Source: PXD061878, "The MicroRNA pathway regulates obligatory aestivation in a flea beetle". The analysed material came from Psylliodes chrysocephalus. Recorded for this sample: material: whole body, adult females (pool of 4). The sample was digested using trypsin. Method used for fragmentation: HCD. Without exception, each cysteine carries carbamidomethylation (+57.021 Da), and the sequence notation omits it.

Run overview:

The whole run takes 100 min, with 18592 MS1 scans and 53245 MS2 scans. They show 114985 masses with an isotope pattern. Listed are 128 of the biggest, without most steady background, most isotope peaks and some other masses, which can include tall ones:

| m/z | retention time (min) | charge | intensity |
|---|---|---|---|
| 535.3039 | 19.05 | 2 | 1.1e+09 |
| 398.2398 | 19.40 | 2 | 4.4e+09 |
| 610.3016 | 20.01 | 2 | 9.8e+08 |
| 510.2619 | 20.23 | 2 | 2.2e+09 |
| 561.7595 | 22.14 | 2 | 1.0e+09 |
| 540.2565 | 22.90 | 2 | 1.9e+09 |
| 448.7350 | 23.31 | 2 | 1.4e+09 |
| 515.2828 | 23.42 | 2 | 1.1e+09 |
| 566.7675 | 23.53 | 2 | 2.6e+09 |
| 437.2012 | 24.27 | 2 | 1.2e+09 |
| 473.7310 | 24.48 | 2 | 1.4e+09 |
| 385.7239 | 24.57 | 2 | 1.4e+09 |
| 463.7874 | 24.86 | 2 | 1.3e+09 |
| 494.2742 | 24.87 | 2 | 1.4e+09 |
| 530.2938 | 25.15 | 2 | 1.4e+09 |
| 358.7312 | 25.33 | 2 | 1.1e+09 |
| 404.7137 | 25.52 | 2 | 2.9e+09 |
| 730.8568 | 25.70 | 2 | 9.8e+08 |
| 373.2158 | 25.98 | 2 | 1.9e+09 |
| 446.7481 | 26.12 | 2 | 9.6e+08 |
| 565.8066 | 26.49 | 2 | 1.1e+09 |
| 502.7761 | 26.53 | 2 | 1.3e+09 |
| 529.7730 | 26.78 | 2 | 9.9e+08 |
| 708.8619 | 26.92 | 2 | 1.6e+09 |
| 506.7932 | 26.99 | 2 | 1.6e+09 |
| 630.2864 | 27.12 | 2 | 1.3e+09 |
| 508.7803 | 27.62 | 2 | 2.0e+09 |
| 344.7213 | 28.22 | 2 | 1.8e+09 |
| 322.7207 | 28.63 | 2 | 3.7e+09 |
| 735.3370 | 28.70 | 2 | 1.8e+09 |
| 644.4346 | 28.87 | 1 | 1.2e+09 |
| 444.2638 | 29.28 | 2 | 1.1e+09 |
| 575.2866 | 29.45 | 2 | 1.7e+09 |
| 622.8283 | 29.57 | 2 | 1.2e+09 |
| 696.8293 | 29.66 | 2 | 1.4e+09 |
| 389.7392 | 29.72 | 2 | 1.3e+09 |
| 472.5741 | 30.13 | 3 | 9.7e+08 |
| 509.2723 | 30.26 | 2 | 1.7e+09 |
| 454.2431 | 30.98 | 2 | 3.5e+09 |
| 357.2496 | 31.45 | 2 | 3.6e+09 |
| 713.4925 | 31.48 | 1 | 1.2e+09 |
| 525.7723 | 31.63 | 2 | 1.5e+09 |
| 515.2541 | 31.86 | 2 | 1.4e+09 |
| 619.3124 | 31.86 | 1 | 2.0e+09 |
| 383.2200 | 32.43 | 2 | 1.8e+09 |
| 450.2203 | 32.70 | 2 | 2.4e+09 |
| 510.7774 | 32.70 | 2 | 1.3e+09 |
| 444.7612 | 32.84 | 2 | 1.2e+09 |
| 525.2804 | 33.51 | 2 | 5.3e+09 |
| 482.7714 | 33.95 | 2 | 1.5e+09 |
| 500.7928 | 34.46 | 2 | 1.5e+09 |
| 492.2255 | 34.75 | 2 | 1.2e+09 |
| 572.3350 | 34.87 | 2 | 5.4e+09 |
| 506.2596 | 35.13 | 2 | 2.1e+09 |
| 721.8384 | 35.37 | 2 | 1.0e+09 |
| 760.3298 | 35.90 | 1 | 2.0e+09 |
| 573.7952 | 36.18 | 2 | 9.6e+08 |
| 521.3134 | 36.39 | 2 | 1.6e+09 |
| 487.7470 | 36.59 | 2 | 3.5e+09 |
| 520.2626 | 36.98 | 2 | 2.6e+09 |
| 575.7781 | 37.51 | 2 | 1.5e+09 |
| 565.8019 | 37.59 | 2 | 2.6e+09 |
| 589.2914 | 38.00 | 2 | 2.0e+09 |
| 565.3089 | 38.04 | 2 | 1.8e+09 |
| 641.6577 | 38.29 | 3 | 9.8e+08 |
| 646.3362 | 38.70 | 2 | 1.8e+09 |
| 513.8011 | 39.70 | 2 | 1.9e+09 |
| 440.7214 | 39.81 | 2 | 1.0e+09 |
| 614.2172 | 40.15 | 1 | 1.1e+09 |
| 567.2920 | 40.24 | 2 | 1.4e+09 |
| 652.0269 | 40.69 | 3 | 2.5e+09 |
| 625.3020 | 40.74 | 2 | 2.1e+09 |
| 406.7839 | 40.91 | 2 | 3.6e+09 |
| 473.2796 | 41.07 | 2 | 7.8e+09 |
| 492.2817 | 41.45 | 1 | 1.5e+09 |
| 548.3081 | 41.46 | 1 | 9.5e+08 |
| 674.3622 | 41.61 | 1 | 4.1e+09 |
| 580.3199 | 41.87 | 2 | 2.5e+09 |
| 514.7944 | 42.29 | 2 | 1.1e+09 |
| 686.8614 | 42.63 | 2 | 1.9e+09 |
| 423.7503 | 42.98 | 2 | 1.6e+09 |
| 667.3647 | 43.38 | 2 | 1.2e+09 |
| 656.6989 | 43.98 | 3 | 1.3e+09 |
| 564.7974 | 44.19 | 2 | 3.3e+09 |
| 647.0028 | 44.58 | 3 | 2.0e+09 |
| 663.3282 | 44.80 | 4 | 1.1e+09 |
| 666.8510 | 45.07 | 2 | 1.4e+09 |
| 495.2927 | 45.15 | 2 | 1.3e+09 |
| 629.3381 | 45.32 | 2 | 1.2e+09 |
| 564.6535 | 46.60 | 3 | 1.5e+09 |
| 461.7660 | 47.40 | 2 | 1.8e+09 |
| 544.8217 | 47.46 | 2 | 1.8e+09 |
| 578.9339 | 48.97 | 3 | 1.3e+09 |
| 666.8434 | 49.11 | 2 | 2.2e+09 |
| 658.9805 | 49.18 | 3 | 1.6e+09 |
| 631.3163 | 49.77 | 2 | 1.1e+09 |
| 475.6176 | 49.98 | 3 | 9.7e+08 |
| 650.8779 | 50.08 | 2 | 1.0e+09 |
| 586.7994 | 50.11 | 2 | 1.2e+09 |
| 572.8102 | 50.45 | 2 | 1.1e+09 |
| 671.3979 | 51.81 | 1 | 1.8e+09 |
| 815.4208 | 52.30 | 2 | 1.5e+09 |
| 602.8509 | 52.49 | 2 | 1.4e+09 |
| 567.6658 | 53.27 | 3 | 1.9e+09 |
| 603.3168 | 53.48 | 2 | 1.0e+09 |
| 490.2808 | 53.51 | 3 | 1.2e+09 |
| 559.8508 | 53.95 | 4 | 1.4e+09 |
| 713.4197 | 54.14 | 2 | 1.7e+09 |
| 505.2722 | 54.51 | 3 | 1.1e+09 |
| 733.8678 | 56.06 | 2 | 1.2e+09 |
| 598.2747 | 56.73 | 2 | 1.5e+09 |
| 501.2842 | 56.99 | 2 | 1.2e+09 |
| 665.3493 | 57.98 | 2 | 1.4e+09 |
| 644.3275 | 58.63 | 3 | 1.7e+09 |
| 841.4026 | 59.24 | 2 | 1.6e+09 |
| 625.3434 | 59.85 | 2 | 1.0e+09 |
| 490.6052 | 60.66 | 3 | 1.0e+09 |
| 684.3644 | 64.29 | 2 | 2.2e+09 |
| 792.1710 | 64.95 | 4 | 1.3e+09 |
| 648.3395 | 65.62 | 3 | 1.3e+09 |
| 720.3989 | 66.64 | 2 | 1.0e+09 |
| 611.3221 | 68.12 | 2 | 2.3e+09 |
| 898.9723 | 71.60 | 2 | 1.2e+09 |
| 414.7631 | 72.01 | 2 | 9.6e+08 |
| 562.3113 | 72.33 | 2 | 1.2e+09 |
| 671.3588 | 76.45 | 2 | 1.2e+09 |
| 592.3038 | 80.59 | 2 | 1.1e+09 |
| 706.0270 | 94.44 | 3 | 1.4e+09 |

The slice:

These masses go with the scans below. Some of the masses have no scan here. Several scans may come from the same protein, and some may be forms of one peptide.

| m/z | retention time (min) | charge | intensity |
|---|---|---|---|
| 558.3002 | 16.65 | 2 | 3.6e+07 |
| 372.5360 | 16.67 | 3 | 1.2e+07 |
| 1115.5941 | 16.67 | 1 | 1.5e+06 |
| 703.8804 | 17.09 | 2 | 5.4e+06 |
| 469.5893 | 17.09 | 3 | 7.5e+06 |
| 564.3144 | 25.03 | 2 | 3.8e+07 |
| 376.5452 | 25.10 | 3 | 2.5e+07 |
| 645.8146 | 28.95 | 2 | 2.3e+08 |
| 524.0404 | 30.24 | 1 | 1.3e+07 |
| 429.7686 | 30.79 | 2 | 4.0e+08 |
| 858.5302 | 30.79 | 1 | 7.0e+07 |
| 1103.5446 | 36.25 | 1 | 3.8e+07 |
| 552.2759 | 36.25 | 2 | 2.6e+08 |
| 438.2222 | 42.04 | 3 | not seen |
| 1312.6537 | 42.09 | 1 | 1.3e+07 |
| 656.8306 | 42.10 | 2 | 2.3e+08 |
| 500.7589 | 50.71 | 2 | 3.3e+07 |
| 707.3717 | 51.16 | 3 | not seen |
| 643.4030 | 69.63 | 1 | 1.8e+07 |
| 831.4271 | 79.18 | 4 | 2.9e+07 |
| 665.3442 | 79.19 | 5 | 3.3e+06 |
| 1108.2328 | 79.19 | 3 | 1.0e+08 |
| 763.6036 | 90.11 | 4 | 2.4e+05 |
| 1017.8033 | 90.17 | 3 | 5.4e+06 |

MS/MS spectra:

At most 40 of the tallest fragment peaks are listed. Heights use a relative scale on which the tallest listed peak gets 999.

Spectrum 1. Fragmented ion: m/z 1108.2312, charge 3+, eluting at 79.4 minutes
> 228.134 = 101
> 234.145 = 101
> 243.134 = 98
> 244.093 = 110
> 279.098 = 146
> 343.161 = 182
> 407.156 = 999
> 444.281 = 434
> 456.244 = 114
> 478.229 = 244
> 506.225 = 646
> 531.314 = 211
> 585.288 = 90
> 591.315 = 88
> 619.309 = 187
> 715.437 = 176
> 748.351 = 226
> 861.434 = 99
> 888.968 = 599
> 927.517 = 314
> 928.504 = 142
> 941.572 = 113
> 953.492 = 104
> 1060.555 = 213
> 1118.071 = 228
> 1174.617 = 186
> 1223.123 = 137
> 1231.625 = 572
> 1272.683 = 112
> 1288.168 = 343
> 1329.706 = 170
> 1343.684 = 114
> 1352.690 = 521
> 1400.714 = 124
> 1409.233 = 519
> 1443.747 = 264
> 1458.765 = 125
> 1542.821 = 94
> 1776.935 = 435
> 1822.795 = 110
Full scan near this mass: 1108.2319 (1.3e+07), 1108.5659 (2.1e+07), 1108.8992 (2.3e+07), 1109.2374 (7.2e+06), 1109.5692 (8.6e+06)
Peptide: YDQVIEINLDTLEPHVNGPFTPDLASPISK 99%
From: Aconitate hydratase, mitochondrial (PSYICH_LOCUS15597, A0A9P0GMS2)
Peak assignments: {"228.134": "QV internal", "234.145": "y2", "243.134": "IE internal", "244.093": "DQ internal", "279.098": "b2", "343.161": "DQV internal", "407.156": "b3", "444.281": "y4", "456.244": "DQVI internal", "478.229": "a4", "506.225": "b4", "531.314": "y5", "591.315": "a5", "619.309": "b5", "715.437": "y7", "748.351": "b6", "861.434": "b7", "888.968": "y17^2+", "927.517": "y9", "953.492": "y18^2+", "1060.555": "y20^2+", "1118.071": "y21^2+", "1174.617": "y22^2+", "1223.123": "y23-NH3^2+", "1231.625": "y23^2+", "1272.683": "y12", "1288.168": "y24^2+", "1329.706": "y13", "1343.684": "y25-H2O^2+", "1352.690": "y25^2+", "1409.233": "y26^2+", "1443.747": "y14", "1458.765": "y27^2+", "1542.821": "y15", "1776.935": "y17"}

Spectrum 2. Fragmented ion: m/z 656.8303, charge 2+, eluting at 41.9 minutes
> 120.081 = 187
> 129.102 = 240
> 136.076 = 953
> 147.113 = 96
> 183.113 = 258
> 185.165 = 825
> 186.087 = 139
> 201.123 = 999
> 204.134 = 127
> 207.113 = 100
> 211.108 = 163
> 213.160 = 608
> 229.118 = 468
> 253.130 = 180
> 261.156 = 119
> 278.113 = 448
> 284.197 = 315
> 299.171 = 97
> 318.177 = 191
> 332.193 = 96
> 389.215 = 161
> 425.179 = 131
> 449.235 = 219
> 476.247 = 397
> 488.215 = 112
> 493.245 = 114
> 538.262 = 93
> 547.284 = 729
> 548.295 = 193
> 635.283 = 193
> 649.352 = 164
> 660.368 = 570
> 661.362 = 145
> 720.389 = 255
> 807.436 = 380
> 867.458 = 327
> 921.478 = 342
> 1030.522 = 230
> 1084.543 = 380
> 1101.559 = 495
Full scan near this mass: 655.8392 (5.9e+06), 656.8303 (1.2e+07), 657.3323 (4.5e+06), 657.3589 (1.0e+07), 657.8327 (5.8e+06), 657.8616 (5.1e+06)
Peptide: EVYNFLASAGNK 99%
From: Aconitate hydratase, mitochondrial (PSYICH_LOCUS15597, A0A9P0GMS2)
Peak assignments: {"120.081": "imm(F)", "129.102": "y1-H2O", "136.076": "imm(Y)", "147.113": "y1", "201.123": "a2", "211.108": "b2-H2O", "229.118": "b2", "261.156": "y2", "278.113": "YN internal", "318.177": "y3", "389.215": "y4", "425.179": "YNF internal", "476.247": "y5", "488.215": "b4-H2O", "547.284": "y6", "635.283": "b5-H2O", "660.368": "y7", "807.436": "y8", "921.478": "y9", "1084.543": "y10"}
Likely co-fragmented peptide: VIAYFATVGASSK [z=2] - b2 213.160, b3 284.197, y5 449.235, y7 649.352, y8 720.389, y9 867.458, y10 1030.522, y11 1101.559

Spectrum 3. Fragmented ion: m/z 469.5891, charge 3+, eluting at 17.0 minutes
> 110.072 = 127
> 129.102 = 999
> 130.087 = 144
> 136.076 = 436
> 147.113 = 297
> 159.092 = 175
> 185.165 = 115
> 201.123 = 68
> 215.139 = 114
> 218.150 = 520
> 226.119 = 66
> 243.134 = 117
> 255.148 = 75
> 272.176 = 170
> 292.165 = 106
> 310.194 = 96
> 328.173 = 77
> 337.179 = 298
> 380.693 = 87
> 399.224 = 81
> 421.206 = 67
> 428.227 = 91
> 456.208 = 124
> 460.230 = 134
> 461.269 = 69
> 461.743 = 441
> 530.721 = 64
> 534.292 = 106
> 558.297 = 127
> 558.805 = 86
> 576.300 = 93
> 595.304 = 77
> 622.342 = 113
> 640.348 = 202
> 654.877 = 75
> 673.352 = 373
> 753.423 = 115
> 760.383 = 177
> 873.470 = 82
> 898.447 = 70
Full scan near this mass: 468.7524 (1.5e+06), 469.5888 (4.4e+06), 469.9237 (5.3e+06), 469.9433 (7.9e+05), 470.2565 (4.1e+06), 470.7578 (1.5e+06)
Peptide: YKELLSPDKDAK 99%
From: Aconitate hydratase, mitochondrial (PSYICH_LOCUS15597, A0A9P0GMS2)
Peak assignments: {"129.102": "y1-H2O", "130.087": "y1-NH3", "136.076": "imm(Y)", "147.113": "y1", "201.123": "y2-NH3", "215.139": "EL-CO internal", "218.150": "y2", "243.134": "EL internal", "292.165": "b2", "328.173": "y6-H2O^2+", "337.179": "y6^2+", "380.693": "y7^2+", "421.206": "b3", "428.227": "y8-H2O^2+", "456.208": "PDKD internal", "461.269": "y4", "534.292": "b4", "558.297": "y10^2+", "576.300": "y5", "595.304": "b10^2+", "622.342": "y11^2+", "673.352": "y6", "760.383": "y7", "873.470": "y8"}

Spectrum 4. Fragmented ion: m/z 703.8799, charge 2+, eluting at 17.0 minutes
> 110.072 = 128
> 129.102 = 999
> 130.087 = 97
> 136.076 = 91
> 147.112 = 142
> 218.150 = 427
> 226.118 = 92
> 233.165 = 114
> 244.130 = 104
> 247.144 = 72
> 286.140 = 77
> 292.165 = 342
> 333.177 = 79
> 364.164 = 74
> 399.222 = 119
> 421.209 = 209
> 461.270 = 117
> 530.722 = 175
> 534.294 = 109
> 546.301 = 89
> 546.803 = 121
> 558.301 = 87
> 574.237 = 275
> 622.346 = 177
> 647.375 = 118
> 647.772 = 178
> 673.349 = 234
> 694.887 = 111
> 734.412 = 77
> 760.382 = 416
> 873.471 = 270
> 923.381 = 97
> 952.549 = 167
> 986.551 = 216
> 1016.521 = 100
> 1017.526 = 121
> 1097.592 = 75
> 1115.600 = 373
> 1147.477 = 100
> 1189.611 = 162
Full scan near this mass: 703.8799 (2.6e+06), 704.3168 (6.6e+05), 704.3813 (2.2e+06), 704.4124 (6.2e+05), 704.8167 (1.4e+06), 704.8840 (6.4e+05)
Same neutral mass as scan 3, at another charge and at about the same time. Recurring here: that scan's y1, y2, y4, y6, y7, y8, y10^2+ and y11^2+.
Peptide: YKELLSPDKDAK 99%
From: Aconitate hydratase, mitochondrial (PSYICH_LOCUS15597, A0A9P0GMS2)
Peak assignments: {"129.102": "y1-H2O", "130.087": "y1-NH3", "136.076": "imm(Y)", "147.112": "y1", "218.150": "y2", "244.130": "DK internal", "292.165": "b2", "333.177": "y3", "421.209": "b3", "461.270": "y4", "534.294": "b4", "558.301": "y10^2+", "622.346": "y11^2+", "647.375": "b5", "673.349": "y6", "734.412": "b6", "760.382": "y7", "873.471": "y8", "986.551": "y9", "1097.592": "y10-H2O", "1115.600": "y10", "1189.611": "b10"}

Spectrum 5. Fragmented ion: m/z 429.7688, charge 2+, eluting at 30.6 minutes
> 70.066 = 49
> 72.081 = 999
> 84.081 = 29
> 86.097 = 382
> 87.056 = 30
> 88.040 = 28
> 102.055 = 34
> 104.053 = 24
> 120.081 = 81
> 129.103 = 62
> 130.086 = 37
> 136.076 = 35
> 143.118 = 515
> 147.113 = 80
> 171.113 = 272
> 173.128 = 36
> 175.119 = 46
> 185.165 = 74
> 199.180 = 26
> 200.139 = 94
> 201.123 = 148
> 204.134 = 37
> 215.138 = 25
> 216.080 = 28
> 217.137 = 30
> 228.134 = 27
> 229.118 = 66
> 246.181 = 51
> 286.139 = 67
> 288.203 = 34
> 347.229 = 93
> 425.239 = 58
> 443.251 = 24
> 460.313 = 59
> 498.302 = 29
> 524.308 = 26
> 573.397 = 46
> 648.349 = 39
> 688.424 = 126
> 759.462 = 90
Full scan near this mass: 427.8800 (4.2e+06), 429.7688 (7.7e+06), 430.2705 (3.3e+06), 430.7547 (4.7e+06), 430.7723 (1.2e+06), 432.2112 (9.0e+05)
Peptide: VADILTVK 99%
From: Aconitate hydratase, mitochondrial (PSYICH_LOCUS15597, A0A9P0GMS2)
Peak assignments: {"72.081": "imm(V)", "84.081": "imm(K-NH3)", "86.097": "imm(L/I)", "88.040": "imm(D)", "129.103": "y1-H2O", "130.086": "y1-NH3", "143.118": "a2", "147.113": "y1", "171.113": "b2", "173.128": "TV-CO internal", "201.123": "TV internal", "215.138": "LT internal", "229.118": "DI internal", "246.181": "y2", "286.139": "b3", "347.229": "y3", "443.251": "DILT internal", "460.313": "y4", "573.397": "y5", "688.424": "y6", "759.462": "y7"}

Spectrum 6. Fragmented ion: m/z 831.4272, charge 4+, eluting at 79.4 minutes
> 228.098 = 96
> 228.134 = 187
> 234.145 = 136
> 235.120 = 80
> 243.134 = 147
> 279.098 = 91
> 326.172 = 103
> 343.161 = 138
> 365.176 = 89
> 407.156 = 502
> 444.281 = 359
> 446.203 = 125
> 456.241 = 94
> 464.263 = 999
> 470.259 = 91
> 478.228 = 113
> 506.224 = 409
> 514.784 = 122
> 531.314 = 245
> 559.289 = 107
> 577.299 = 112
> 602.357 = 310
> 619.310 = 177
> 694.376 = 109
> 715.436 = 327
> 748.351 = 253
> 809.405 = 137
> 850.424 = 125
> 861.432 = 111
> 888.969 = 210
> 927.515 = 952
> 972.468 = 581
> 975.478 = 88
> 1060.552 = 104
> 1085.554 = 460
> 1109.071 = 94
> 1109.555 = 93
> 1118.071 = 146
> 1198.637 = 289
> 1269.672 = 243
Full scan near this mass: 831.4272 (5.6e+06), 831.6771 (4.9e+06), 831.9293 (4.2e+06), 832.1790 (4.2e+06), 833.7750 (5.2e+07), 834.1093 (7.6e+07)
Same neutral mass as scan 1, at another charge and at about the same time. Shared peaks include that scan's y2, y4, y5, y7, y9, y17^2+, y20^2+ and y21^2+.
Peptide: YDQVIEINLDTLEPHVNGPFTPDLASPISK 99%
From: Aconitate hydratase, mitochondrial (PSYICH_LOCUS15597, A0A9P0GMS2)
Peak assignments: {"228.134": "QV internal", "234.145": "y2", "235.120": "PH internal", "243.134": "IE internal", "279.098": "b2", "326.172": "PDL internal", "343.161": "DQV internal", "407.156": "b3", "444.281": "y4", "464.263": "y9^2+", "470.259": "QVIE internal", "478.228": "a4", "506.224": "b4", "514.784": "y10^2+", "531.314": "y5", "602.357": "y6", "619.310": "b5", "715.436": "y7", "748.351": "b6", "861.432": "b7", "888.969": "y17^2+", "927.515": "y9", "975.478": "b8", "1060.552": "y20^2+", "1109.071": "y21-H2O^2+", "1109.555": "y21-NH3^2+", "1118.071": "y21^2+"}

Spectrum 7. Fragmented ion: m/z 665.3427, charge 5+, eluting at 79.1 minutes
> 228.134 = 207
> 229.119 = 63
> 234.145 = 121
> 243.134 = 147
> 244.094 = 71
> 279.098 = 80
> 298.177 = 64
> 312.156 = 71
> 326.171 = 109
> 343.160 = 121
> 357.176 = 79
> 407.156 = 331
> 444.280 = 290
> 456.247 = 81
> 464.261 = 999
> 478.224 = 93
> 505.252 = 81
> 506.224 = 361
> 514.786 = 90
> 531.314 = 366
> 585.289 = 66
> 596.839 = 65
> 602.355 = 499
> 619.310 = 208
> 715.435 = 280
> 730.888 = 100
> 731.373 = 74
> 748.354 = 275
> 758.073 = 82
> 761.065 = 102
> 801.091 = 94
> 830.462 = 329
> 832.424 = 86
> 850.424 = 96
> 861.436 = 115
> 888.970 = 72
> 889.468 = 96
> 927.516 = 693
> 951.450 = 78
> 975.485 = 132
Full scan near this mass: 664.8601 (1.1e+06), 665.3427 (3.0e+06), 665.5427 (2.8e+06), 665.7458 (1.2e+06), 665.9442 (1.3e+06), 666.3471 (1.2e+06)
The same neutral mass as scan 6, at another charge and at about the same time. Recurring here: that scan's y4, y5, y6, y7, y9, y9^2+, y10^2+ and y17^2+.
Peptide: YDQVIEINLDTLEPHVNGPFTPDLASPISK 99%
From: Aconitate hydratase, mitochondrial (PSYICH_LOCUS15597, A0A9P0GMS2)
Peak assignments: {"228.134": "QV internal", "229.119": "LD internal", "234.145": "y2", "243.134": "IE internal", "244.094": "DQ internal", "279.098": "b2", "298.177": "SPI internal", "326.171": "PDL internal", "343.160": "DQV internal", "357.176": "EIN internal", "407.156": "b3", "444.280": "y4", "456.247": "DQVI internal", "464.261": "y9^2+", "505.252": "PHVNG internal", "506.224": "b4", "514.786": "y10^2+", "531.314": "y5", "602.355": "y6", "619.310": "b5", "715.435": "y7", "748.354": "b6", "830.462": "y8", "861.436": "b7", "888.970": "y17^2+", "889.468": "y17^2+ iso1", "927.516": "y9", "975.485": "b8"}

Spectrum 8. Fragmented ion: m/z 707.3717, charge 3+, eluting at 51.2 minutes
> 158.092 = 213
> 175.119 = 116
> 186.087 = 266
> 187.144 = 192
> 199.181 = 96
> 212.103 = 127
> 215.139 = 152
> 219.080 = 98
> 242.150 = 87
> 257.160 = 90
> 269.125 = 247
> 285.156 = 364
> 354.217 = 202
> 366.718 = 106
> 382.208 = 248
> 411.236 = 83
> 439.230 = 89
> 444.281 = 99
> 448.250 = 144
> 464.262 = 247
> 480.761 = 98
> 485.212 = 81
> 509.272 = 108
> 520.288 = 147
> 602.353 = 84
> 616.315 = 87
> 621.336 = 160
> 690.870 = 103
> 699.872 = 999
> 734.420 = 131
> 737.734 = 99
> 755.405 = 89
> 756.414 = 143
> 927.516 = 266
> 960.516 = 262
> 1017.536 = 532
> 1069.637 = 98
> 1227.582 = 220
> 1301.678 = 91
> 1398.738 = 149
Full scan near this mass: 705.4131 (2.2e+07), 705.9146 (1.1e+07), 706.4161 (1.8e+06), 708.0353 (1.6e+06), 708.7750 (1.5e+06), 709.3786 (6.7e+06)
Against scan 7, this peptide measures about 1202.58 Da lighter. Shared peaks include scan 7's y4, y6, y9 and y9^2+.
Peptide: TLEPHVNGPFTPDLASPISK 60% / something else 40%
From: Aconitate hydratase, mitochondrial (PSYICH_LOCUS15597, A0A9P0GMS2), if the peptide is right
Peak assignments: {"187.144": "a2", "215.139": "b2", "444.281": "y4", "464.262": "y9^2+", "602.353": "y6", "927.516": "y9"}

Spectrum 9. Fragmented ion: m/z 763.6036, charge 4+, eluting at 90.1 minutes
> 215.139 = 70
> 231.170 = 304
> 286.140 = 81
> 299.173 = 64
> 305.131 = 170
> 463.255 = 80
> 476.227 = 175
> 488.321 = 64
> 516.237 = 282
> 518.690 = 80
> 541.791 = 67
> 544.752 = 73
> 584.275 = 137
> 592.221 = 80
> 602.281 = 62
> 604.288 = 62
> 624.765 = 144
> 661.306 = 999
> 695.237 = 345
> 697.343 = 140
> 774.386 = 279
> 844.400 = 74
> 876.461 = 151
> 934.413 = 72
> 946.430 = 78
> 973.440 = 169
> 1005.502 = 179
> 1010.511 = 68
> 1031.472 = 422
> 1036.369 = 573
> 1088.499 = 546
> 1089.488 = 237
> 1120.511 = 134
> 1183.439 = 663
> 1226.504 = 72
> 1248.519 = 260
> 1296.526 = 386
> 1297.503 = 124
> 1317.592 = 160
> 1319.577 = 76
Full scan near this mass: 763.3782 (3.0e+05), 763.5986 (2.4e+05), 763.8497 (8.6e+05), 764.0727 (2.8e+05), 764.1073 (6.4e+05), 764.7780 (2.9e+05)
Peptide: DGISQTLEEFGGTVLANACGPCIGQWDR 99%
From: Aconitate hydratase, mitochondrial (PSYICH_LOCUS15597, A0A9P0GMS2)
Peak assignments: {"215.139": "TL internal", "286.140": "b3", "299.173": "LAN internal", "476.227": "y3", "516.237": "y8^2+", "544.752": "y9^2+", "584.275": "b6-H2O", "602.281": "b6", "604.288": "y4", "624.765": "y10^2+", "661.306": "y5", "697.343": "b7-H2O", "774.386": "y6", "844.400": "b8", "934.413": "y7", "973.440": "b9", "1031.472": "y8", "1088.499": "y9", "1120.511": "b10", "1248.519": "y10", "1317.592": "b13-H2O", "1319.577": "y11"}

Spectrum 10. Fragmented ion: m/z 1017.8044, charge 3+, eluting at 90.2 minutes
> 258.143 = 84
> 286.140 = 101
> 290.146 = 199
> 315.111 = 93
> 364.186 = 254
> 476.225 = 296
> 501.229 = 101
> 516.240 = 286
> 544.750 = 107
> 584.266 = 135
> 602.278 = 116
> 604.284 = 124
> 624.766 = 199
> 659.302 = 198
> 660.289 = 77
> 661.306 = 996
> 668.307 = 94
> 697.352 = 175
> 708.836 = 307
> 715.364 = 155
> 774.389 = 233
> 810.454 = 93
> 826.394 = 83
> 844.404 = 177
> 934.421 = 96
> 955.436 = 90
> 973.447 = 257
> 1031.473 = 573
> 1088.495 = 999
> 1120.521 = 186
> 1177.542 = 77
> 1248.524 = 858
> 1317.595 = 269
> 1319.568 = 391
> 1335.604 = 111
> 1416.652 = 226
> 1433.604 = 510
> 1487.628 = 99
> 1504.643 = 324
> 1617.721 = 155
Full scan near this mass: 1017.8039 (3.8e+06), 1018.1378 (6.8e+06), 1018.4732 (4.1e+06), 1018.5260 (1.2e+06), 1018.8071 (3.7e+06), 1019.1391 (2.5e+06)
The same neutral mass as scan 9, in a different charge state and at about the same time. The peaks in common include scan 9's y7, y8, y8^2+, y9, y9^2+, y10, y10^2+ and y11.
Peptide: DGISQTLEEFGGTVLANACGPCIGQWDR 99%
From: Aconitate hydratase, mitochondrial (PSYICH_LOCUS15597, A0A9P0GMS2)
Peak assignments: {"258.143": "a3", "286.140": "b3", "290.146": "y2", "315.111": "CGP internal", "476.225": "y3", "501.229": "b5", "516.240": "y8^2+", "544.750": "y9^2+", "584.266": "b6-H2O", "602.278": "b6", "604.284": "y4", "624.766": "y10^2+", "660.289": "y11^2+", "661.306": "y5", "697.352": "b7-H2O", "715.364": "b7", "774.389": "y6", "826.394": "b8-H2O", "844.404": "b8", "934.421": "y7", "955.436": "b9-H2O", "973.447": "b9", "1031.473": "y8", "1088.495": "y9", "1120.521": "b10", "1177.542": "b11", "1248.524": "y10", "1317.595": "b13-H2O", "1319.568": "y11", "1335.604": "b13", "1416.652": "b14-H2O", "1433.604": "y12", "1487.628": "y13-NH3", "1504.643": "y13", "1617.721": "y14"}

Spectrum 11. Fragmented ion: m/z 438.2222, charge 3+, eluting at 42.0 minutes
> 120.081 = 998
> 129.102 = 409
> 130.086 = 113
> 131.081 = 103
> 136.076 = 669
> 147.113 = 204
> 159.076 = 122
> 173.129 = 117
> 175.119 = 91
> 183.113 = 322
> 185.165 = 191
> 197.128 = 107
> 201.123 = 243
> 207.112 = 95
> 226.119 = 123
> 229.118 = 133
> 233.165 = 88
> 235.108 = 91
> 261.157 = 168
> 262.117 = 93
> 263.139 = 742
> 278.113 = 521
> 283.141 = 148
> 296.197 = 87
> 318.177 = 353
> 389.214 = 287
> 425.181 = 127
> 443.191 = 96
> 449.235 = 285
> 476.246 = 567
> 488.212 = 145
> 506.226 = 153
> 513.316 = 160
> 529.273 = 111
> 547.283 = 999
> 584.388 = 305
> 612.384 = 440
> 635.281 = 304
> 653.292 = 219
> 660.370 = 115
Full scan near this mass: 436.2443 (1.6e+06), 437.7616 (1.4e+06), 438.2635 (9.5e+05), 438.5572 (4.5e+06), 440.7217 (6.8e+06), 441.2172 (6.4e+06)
Same neutral mass as scan 2, at another charge and at about the same time. Shared peaks include that scan's b2, y1, y2, y3, y4, y5, y6 and y7.
Peptide: EVYNFLASAGNK 99%
From: Aconitate hydratase, mitochondrial (PSYICH_LOCUS15597, A0A9P0GMS2)
Peak assignments: {"120.081": "imm(F)", "129.102": "y1-H2O", "130.086": "y1-NH3", "131.081": "y2^2+", "136.076": "imm(Y)", "147.113": "y1", "159.076": "AS internal", "201.123": "a2", "229.118": "b2", "261.157": "y2", "262.117": "NF internal", "263.139": "VY internal", "278.113": "YN internal", "318.177": "y3", "389.214": "y4", "425.181": "YNF internal", "476.246": "y5", "488.212": "b4-H2O", "506.226": "b4", "529.273": "y6-H2O", "547.283": "y6", "635.281": "b5-H2O", "653.292": "b5", "660.370": "y7"}

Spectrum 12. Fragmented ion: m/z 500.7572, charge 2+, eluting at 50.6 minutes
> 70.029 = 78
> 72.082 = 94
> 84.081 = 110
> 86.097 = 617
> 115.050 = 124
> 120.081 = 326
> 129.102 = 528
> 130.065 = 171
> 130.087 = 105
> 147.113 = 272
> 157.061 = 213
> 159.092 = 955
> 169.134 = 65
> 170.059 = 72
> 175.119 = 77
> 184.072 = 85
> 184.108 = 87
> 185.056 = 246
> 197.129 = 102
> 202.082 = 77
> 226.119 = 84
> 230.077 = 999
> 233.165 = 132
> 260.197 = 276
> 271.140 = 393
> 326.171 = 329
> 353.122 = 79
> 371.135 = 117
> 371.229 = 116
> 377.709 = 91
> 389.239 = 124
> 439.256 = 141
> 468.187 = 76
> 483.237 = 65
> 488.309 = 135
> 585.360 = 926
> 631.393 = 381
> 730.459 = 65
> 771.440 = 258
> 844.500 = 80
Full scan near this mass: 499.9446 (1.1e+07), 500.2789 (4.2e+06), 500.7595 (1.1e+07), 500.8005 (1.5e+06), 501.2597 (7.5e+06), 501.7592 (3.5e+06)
Peptide: NN[Deamidated]WPVEIK 65% / N[Deamidated]NWPVEIK 30%
Positional isomers that this scan does not fully resolve.
From: Aconitate hydratase, mitochondrial (PSYICH_LOCUS15597, A0A9P0GMS2)
Peak assignments, taking the likeliest candidate: {"72.082": "imm(V)", "84.081": "imm(K-NH3)", "86.097": "imm(L/I)", "129.102": "y1-H2O", "130.087": "y1-NH3", "147.113": "y1", "159.092": "imm(W)", "169.134": "PV-CO internal", "197.129": "PV internal", "202.082": "a2", "230.077": "b2", "260.197": "y2", "326.171": "PVE internal", "371.229": "y3-H2O", "377.709": "y6-NH3^2+", "389.239": "y3", "439.256": "PVEI internal", "488.309": "y4", "585.360": "y5", "771.440": "y6"}

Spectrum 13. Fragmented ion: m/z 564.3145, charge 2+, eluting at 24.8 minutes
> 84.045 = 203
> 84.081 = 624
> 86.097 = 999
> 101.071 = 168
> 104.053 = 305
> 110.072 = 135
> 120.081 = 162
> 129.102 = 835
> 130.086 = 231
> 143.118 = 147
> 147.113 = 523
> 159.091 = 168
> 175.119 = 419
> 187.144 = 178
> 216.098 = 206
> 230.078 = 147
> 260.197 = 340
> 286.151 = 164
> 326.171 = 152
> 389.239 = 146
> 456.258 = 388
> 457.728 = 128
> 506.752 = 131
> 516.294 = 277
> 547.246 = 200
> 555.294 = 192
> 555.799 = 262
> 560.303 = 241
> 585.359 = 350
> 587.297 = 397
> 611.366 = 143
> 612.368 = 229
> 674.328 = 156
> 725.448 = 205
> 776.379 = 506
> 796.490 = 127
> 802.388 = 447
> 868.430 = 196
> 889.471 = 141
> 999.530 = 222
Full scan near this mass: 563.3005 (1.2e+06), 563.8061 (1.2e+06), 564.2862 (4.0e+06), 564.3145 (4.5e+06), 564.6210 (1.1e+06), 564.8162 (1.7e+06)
Peptide: KNNWPVEIK 99%
From: Aconitate hydratase, mitochondrial (PSYICH_LOCUS15597, A0A9P0GMS2)
Peak assignments: {"84.045": "imm(E-H2O)", "84.081": "imm(K-NH3)", "86.097": "imm(L/I)", "129.102": "y1-H2O", "130.086": "y1-NH3", "147.113": "y1", "159.091": "imm(W)", "260.197": "y2", "326.171": "PVE internal", "389.239": "y3", "555.799": "p-NH3^2+", "585.359": "y5", "868.430": "b7", "999.530": "y8"}

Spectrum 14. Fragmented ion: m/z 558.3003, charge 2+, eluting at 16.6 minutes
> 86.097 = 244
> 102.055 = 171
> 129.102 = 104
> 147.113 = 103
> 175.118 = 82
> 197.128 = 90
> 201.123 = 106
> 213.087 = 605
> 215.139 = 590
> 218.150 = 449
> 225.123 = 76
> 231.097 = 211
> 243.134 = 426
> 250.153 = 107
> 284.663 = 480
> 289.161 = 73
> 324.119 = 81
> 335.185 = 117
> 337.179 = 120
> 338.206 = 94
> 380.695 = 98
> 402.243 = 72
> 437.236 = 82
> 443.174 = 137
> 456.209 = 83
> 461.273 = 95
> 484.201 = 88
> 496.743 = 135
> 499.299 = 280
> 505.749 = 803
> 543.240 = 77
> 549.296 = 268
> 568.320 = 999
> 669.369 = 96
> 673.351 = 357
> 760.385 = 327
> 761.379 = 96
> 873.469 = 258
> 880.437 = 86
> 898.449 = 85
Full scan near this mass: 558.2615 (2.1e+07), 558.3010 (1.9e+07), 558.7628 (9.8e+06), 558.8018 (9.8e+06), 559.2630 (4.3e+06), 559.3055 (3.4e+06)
Relative to scan 4, this peptide measures about 291.16 Da lighter. The peaks in common include that scan's y1, y2, y4, y6, y7 and y8. Shifted by that mass: that scan's b4 to 243.134 (b2 here), b10 to 898.449 (b8 here).
Peptide: ELLSPDKDAK 99%
From: Aconitate hydratase, mitochondrial (PSYICH_LOCUS15597, A0A9P0GMS2)
Peak assignments: {"86.097": "imm(L/I)", "102.055": "a1", "129.102": "y1-H2O", "147.113": "y1", "201.123": "y2-NH3", "213.087": "PD internal", "215.139": "a2", "218.150": "y2", "225.123": "b2-H2O", "243.134": "b2", "337.179": "y6^2+", "338.206": "b3-H2O", "380.695": "y7^2+", "437.236": "y8^2+", "456.209": "PDKD internal", "461.273": "y4", "549.296": "p-H2O^2+", "673.351": "y6", "760.385": "y7", "873.469": "y8", "880.437": "b8-H2O", "898.449": "b8"}

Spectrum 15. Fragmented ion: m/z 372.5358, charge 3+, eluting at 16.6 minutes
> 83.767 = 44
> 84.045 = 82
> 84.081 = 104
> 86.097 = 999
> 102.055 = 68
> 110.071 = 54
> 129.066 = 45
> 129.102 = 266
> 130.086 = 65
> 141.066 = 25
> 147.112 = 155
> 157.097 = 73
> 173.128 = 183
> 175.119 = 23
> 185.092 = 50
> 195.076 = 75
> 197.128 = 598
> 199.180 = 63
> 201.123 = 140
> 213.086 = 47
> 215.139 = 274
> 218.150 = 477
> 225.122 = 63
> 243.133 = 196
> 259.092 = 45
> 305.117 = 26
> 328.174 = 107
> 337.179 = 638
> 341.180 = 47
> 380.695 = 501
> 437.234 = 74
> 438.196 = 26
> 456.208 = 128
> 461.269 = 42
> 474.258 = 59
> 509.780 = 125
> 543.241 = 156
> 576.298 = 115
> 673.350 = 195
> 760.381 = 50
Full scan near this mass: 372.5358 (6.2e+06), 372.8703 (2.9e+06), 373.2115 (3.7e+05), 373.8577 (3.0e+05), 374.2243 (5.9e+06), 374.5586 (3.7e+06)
The same neutral mass as scan 14, at another charge and at about the same time. The peaks in common include that scan's y1, y2, y4, y6, y6^2+, y7, y7^2+ and y8^2+.
Peptide: ELLSPDKDAK 99%
From: Aconitate hydratase, mitochondrial (PSYICH_LOCUS15597, A0A9P0GMS2)
Peak assignments: {"84.045": "imm(E-H2O)", "84.081": "imm(K-NH3)", "86.097": "imm(L/I)", "102.055": "a1", "129.102": "y1-H2O", "130.086": "y1-NH3", "147.112": "y1", "157.097": "SP-CO internal", "185.092": "SP internal", "201.123": "y2-NH3", "213.086": "PD internal", "215.139": "a2", "218.150": "y2", "225.122": "b2-H2O", "243.133": "b2", "328.174": "y6-H2O^2+", "337.179": "y6^2+", "341.180": "PDK internal", "380.695": "y7^2+", "437.234": "y8^2+", "456.208": "PDKD internal", "461.269": "y4", "576.298": "y5", "673.350": "y6", "760.381": "y7"}

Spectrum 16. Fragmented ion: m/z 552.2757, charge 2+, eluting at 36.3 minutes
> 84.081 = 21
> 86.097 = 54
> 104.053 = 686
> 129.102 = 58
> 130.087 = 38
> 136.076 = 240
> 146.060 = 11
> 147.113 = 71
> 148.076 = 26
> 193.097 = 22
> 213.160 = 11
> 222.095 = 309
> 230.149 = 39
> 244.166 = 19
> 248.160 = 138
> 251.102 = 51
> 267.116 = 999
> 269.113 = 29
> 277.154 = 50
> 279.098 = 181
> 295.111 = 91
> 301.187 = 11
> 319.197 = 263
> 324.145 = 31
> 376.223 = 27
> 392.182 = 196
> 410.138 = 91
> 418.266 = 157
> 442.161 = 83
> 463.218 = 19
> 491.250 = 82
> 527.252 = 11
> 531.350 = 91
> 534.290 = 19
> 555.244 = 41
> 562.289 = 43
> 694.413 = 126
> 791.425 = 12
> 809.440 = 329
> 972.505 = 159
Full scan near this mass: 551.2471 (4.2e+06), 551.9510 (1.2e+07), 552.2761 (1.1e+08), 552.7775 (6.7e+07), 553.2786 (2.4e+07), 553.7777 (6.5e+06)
Peptide: MYDYLVATK 99%
From: Aconitate hydratase, mitochondrial (PSYICH_LOCUS15597, A0A9P0GMS2)
Peak assignments: {"84.081": "imm(K-NH3)", "86.097": "imm(L/I)", "104.053": "imm(M)", "129.102": "y1-H2O", "130.087": "y1-NH3", "136.076": "imm(Y)", "147.113": "y1", "213.160": "LV internal", "230.149": "y2-H2O", "248.160": "y2", "251.102": "YD-CO internal", "267.116": "a2", "277.154": "YL internal", "279.098": "YD internal", "295.111": "b2", "301.187": "y3-H2O", "319.197": "y3", "376.223": "YLV internal", "392.182": "DYL internal", "410.138": "b3", "418.266": "y4", "442.161": "YDY internal", "491.250": "DYLV internal", "531.350": "y5", "555.244": "YDYL internal", "694.413": "y6", "791.425": "y7-H2O", "809.440": "y7", "972.505": "y8"}

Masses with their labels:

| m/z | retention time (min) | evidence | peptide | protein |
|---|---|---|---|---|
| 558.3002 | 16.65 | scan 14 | ELLSPDKDAK | Aconitate hydratase, mitochondrial (A0A9P0GMS2) |
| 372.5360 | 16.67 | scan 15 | ELLSPDKDAK | Aconitate hydratase, mitochondrial (A0A9P0GMS2) |
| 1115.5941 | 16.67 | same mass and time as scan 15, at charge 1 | ELLSPDKDAK | Aconitate hydratase, mitochondrial (A0A9P0GMS2) |
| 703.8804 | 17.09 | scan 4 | YKELLSPDKDAK | Aconitate hydratase, mitochondrial (A0A9P0GMS2) |
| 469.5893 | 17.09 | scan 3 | YKELLSPDKDAK | Aconitate hydratase, mitochondrial (A0A9P0GMS2) |
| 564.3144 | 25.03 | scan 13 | KNNWPVEIK | Aconitate hydratase, mitochondrial (A0A9P0GMS2) |
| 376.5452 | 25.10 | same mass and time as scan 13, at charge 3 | KNNWPVEIK | Aconitate hydratase, mitochondrial (A0A9P0GMS2) |
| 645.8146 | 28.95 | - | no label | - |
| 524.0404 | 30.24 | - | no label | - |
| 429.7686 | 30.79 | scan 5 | VADILTVK | Aconitate hydratase, mitochondrial (A0A9P0GMS2) |
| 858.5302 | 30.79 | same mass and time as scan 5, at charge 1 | VADILTVK | Aconitate hydratase, mitochondrial (A0A9P0GMS2) |
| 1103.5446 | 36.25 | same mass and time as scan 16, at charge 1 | MYDYLVATK | Aconitate hydratase, mitochondrial (A0A9P0GMS2) |
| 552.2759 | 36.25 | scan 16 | MYDYLVATK | Aconitate hydratase, mitochondrial (A0A9P0GMS2) |
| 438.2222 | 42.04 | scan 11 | EVYNFLASAGNK | Aconitate hydratase, mitochondrial (A0A9P0GMS2) |
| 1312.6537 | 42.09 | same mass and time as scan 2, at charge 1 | EVYNFLASAGNK | Aconitate hydratase, mitochondrial (A0A9P0GMS2) |
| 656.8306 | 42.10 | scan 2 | EVYNFLASAGNK | Aconitate hydratase, mitochondrial (A0A9P0GMS2) |
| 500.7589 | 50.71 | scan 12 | NN[Deamidated]WPVEIK (site uncertain) | Aconitate hydratase, mitochondrial (A0A9P0GMS2) |
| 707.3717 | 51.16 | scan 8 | TLEPHVNGPFTPDLASPISK (uncertain) | Aconitate hydratase, mitochondrial (A0A9P0GMS2), if the peptide is right |
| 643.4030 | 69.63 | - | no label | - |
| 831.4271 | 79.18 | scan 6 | YDQVIEINLDTLEPHVNGPFTPDLASPISK | Aconitate hydratase, mitochondrial (A0A9P0GMS2) |
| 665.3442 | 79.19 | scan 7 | YDQVIEINLDTLEPHVNGPFTPDLASPISK | Aconitate hydratase, mitochondrial (A0A9P0GMS2) |
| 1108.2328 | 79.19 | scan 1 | YDQVIEINLDTLEPHVNGPFTPDLASPISK | Aconitate hydratase, mitochondrial (A0A9P0GMS2) |
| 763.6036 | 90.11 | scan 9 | DGISQTLEEFGGTVLANACGPCIGQWDR | Aconitate hydratase, mitochondrial (A0A9P0GMS2) |
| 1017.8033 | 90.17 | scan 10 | DGISQTLEEFGGTVLANACGPCIGQWDR | Aconitate hydratase, mitochondrial (A0A9P0GMS2) |

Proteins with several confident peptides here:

- Scans 1, 2, 3, 4, 5, 6, 7, 9, 10, 11, 12, 13, 14, 15 and 16: 9 peptides of Aconitate hydratase, mitochondrial (PSYICH_LOCUS15597, A0A9P0GMS2). These scans cover residues 155-166, 257-264, 309-317, 328-369, 376-384 and 436-463 of its 786 residues. Scan 8 may belong here too.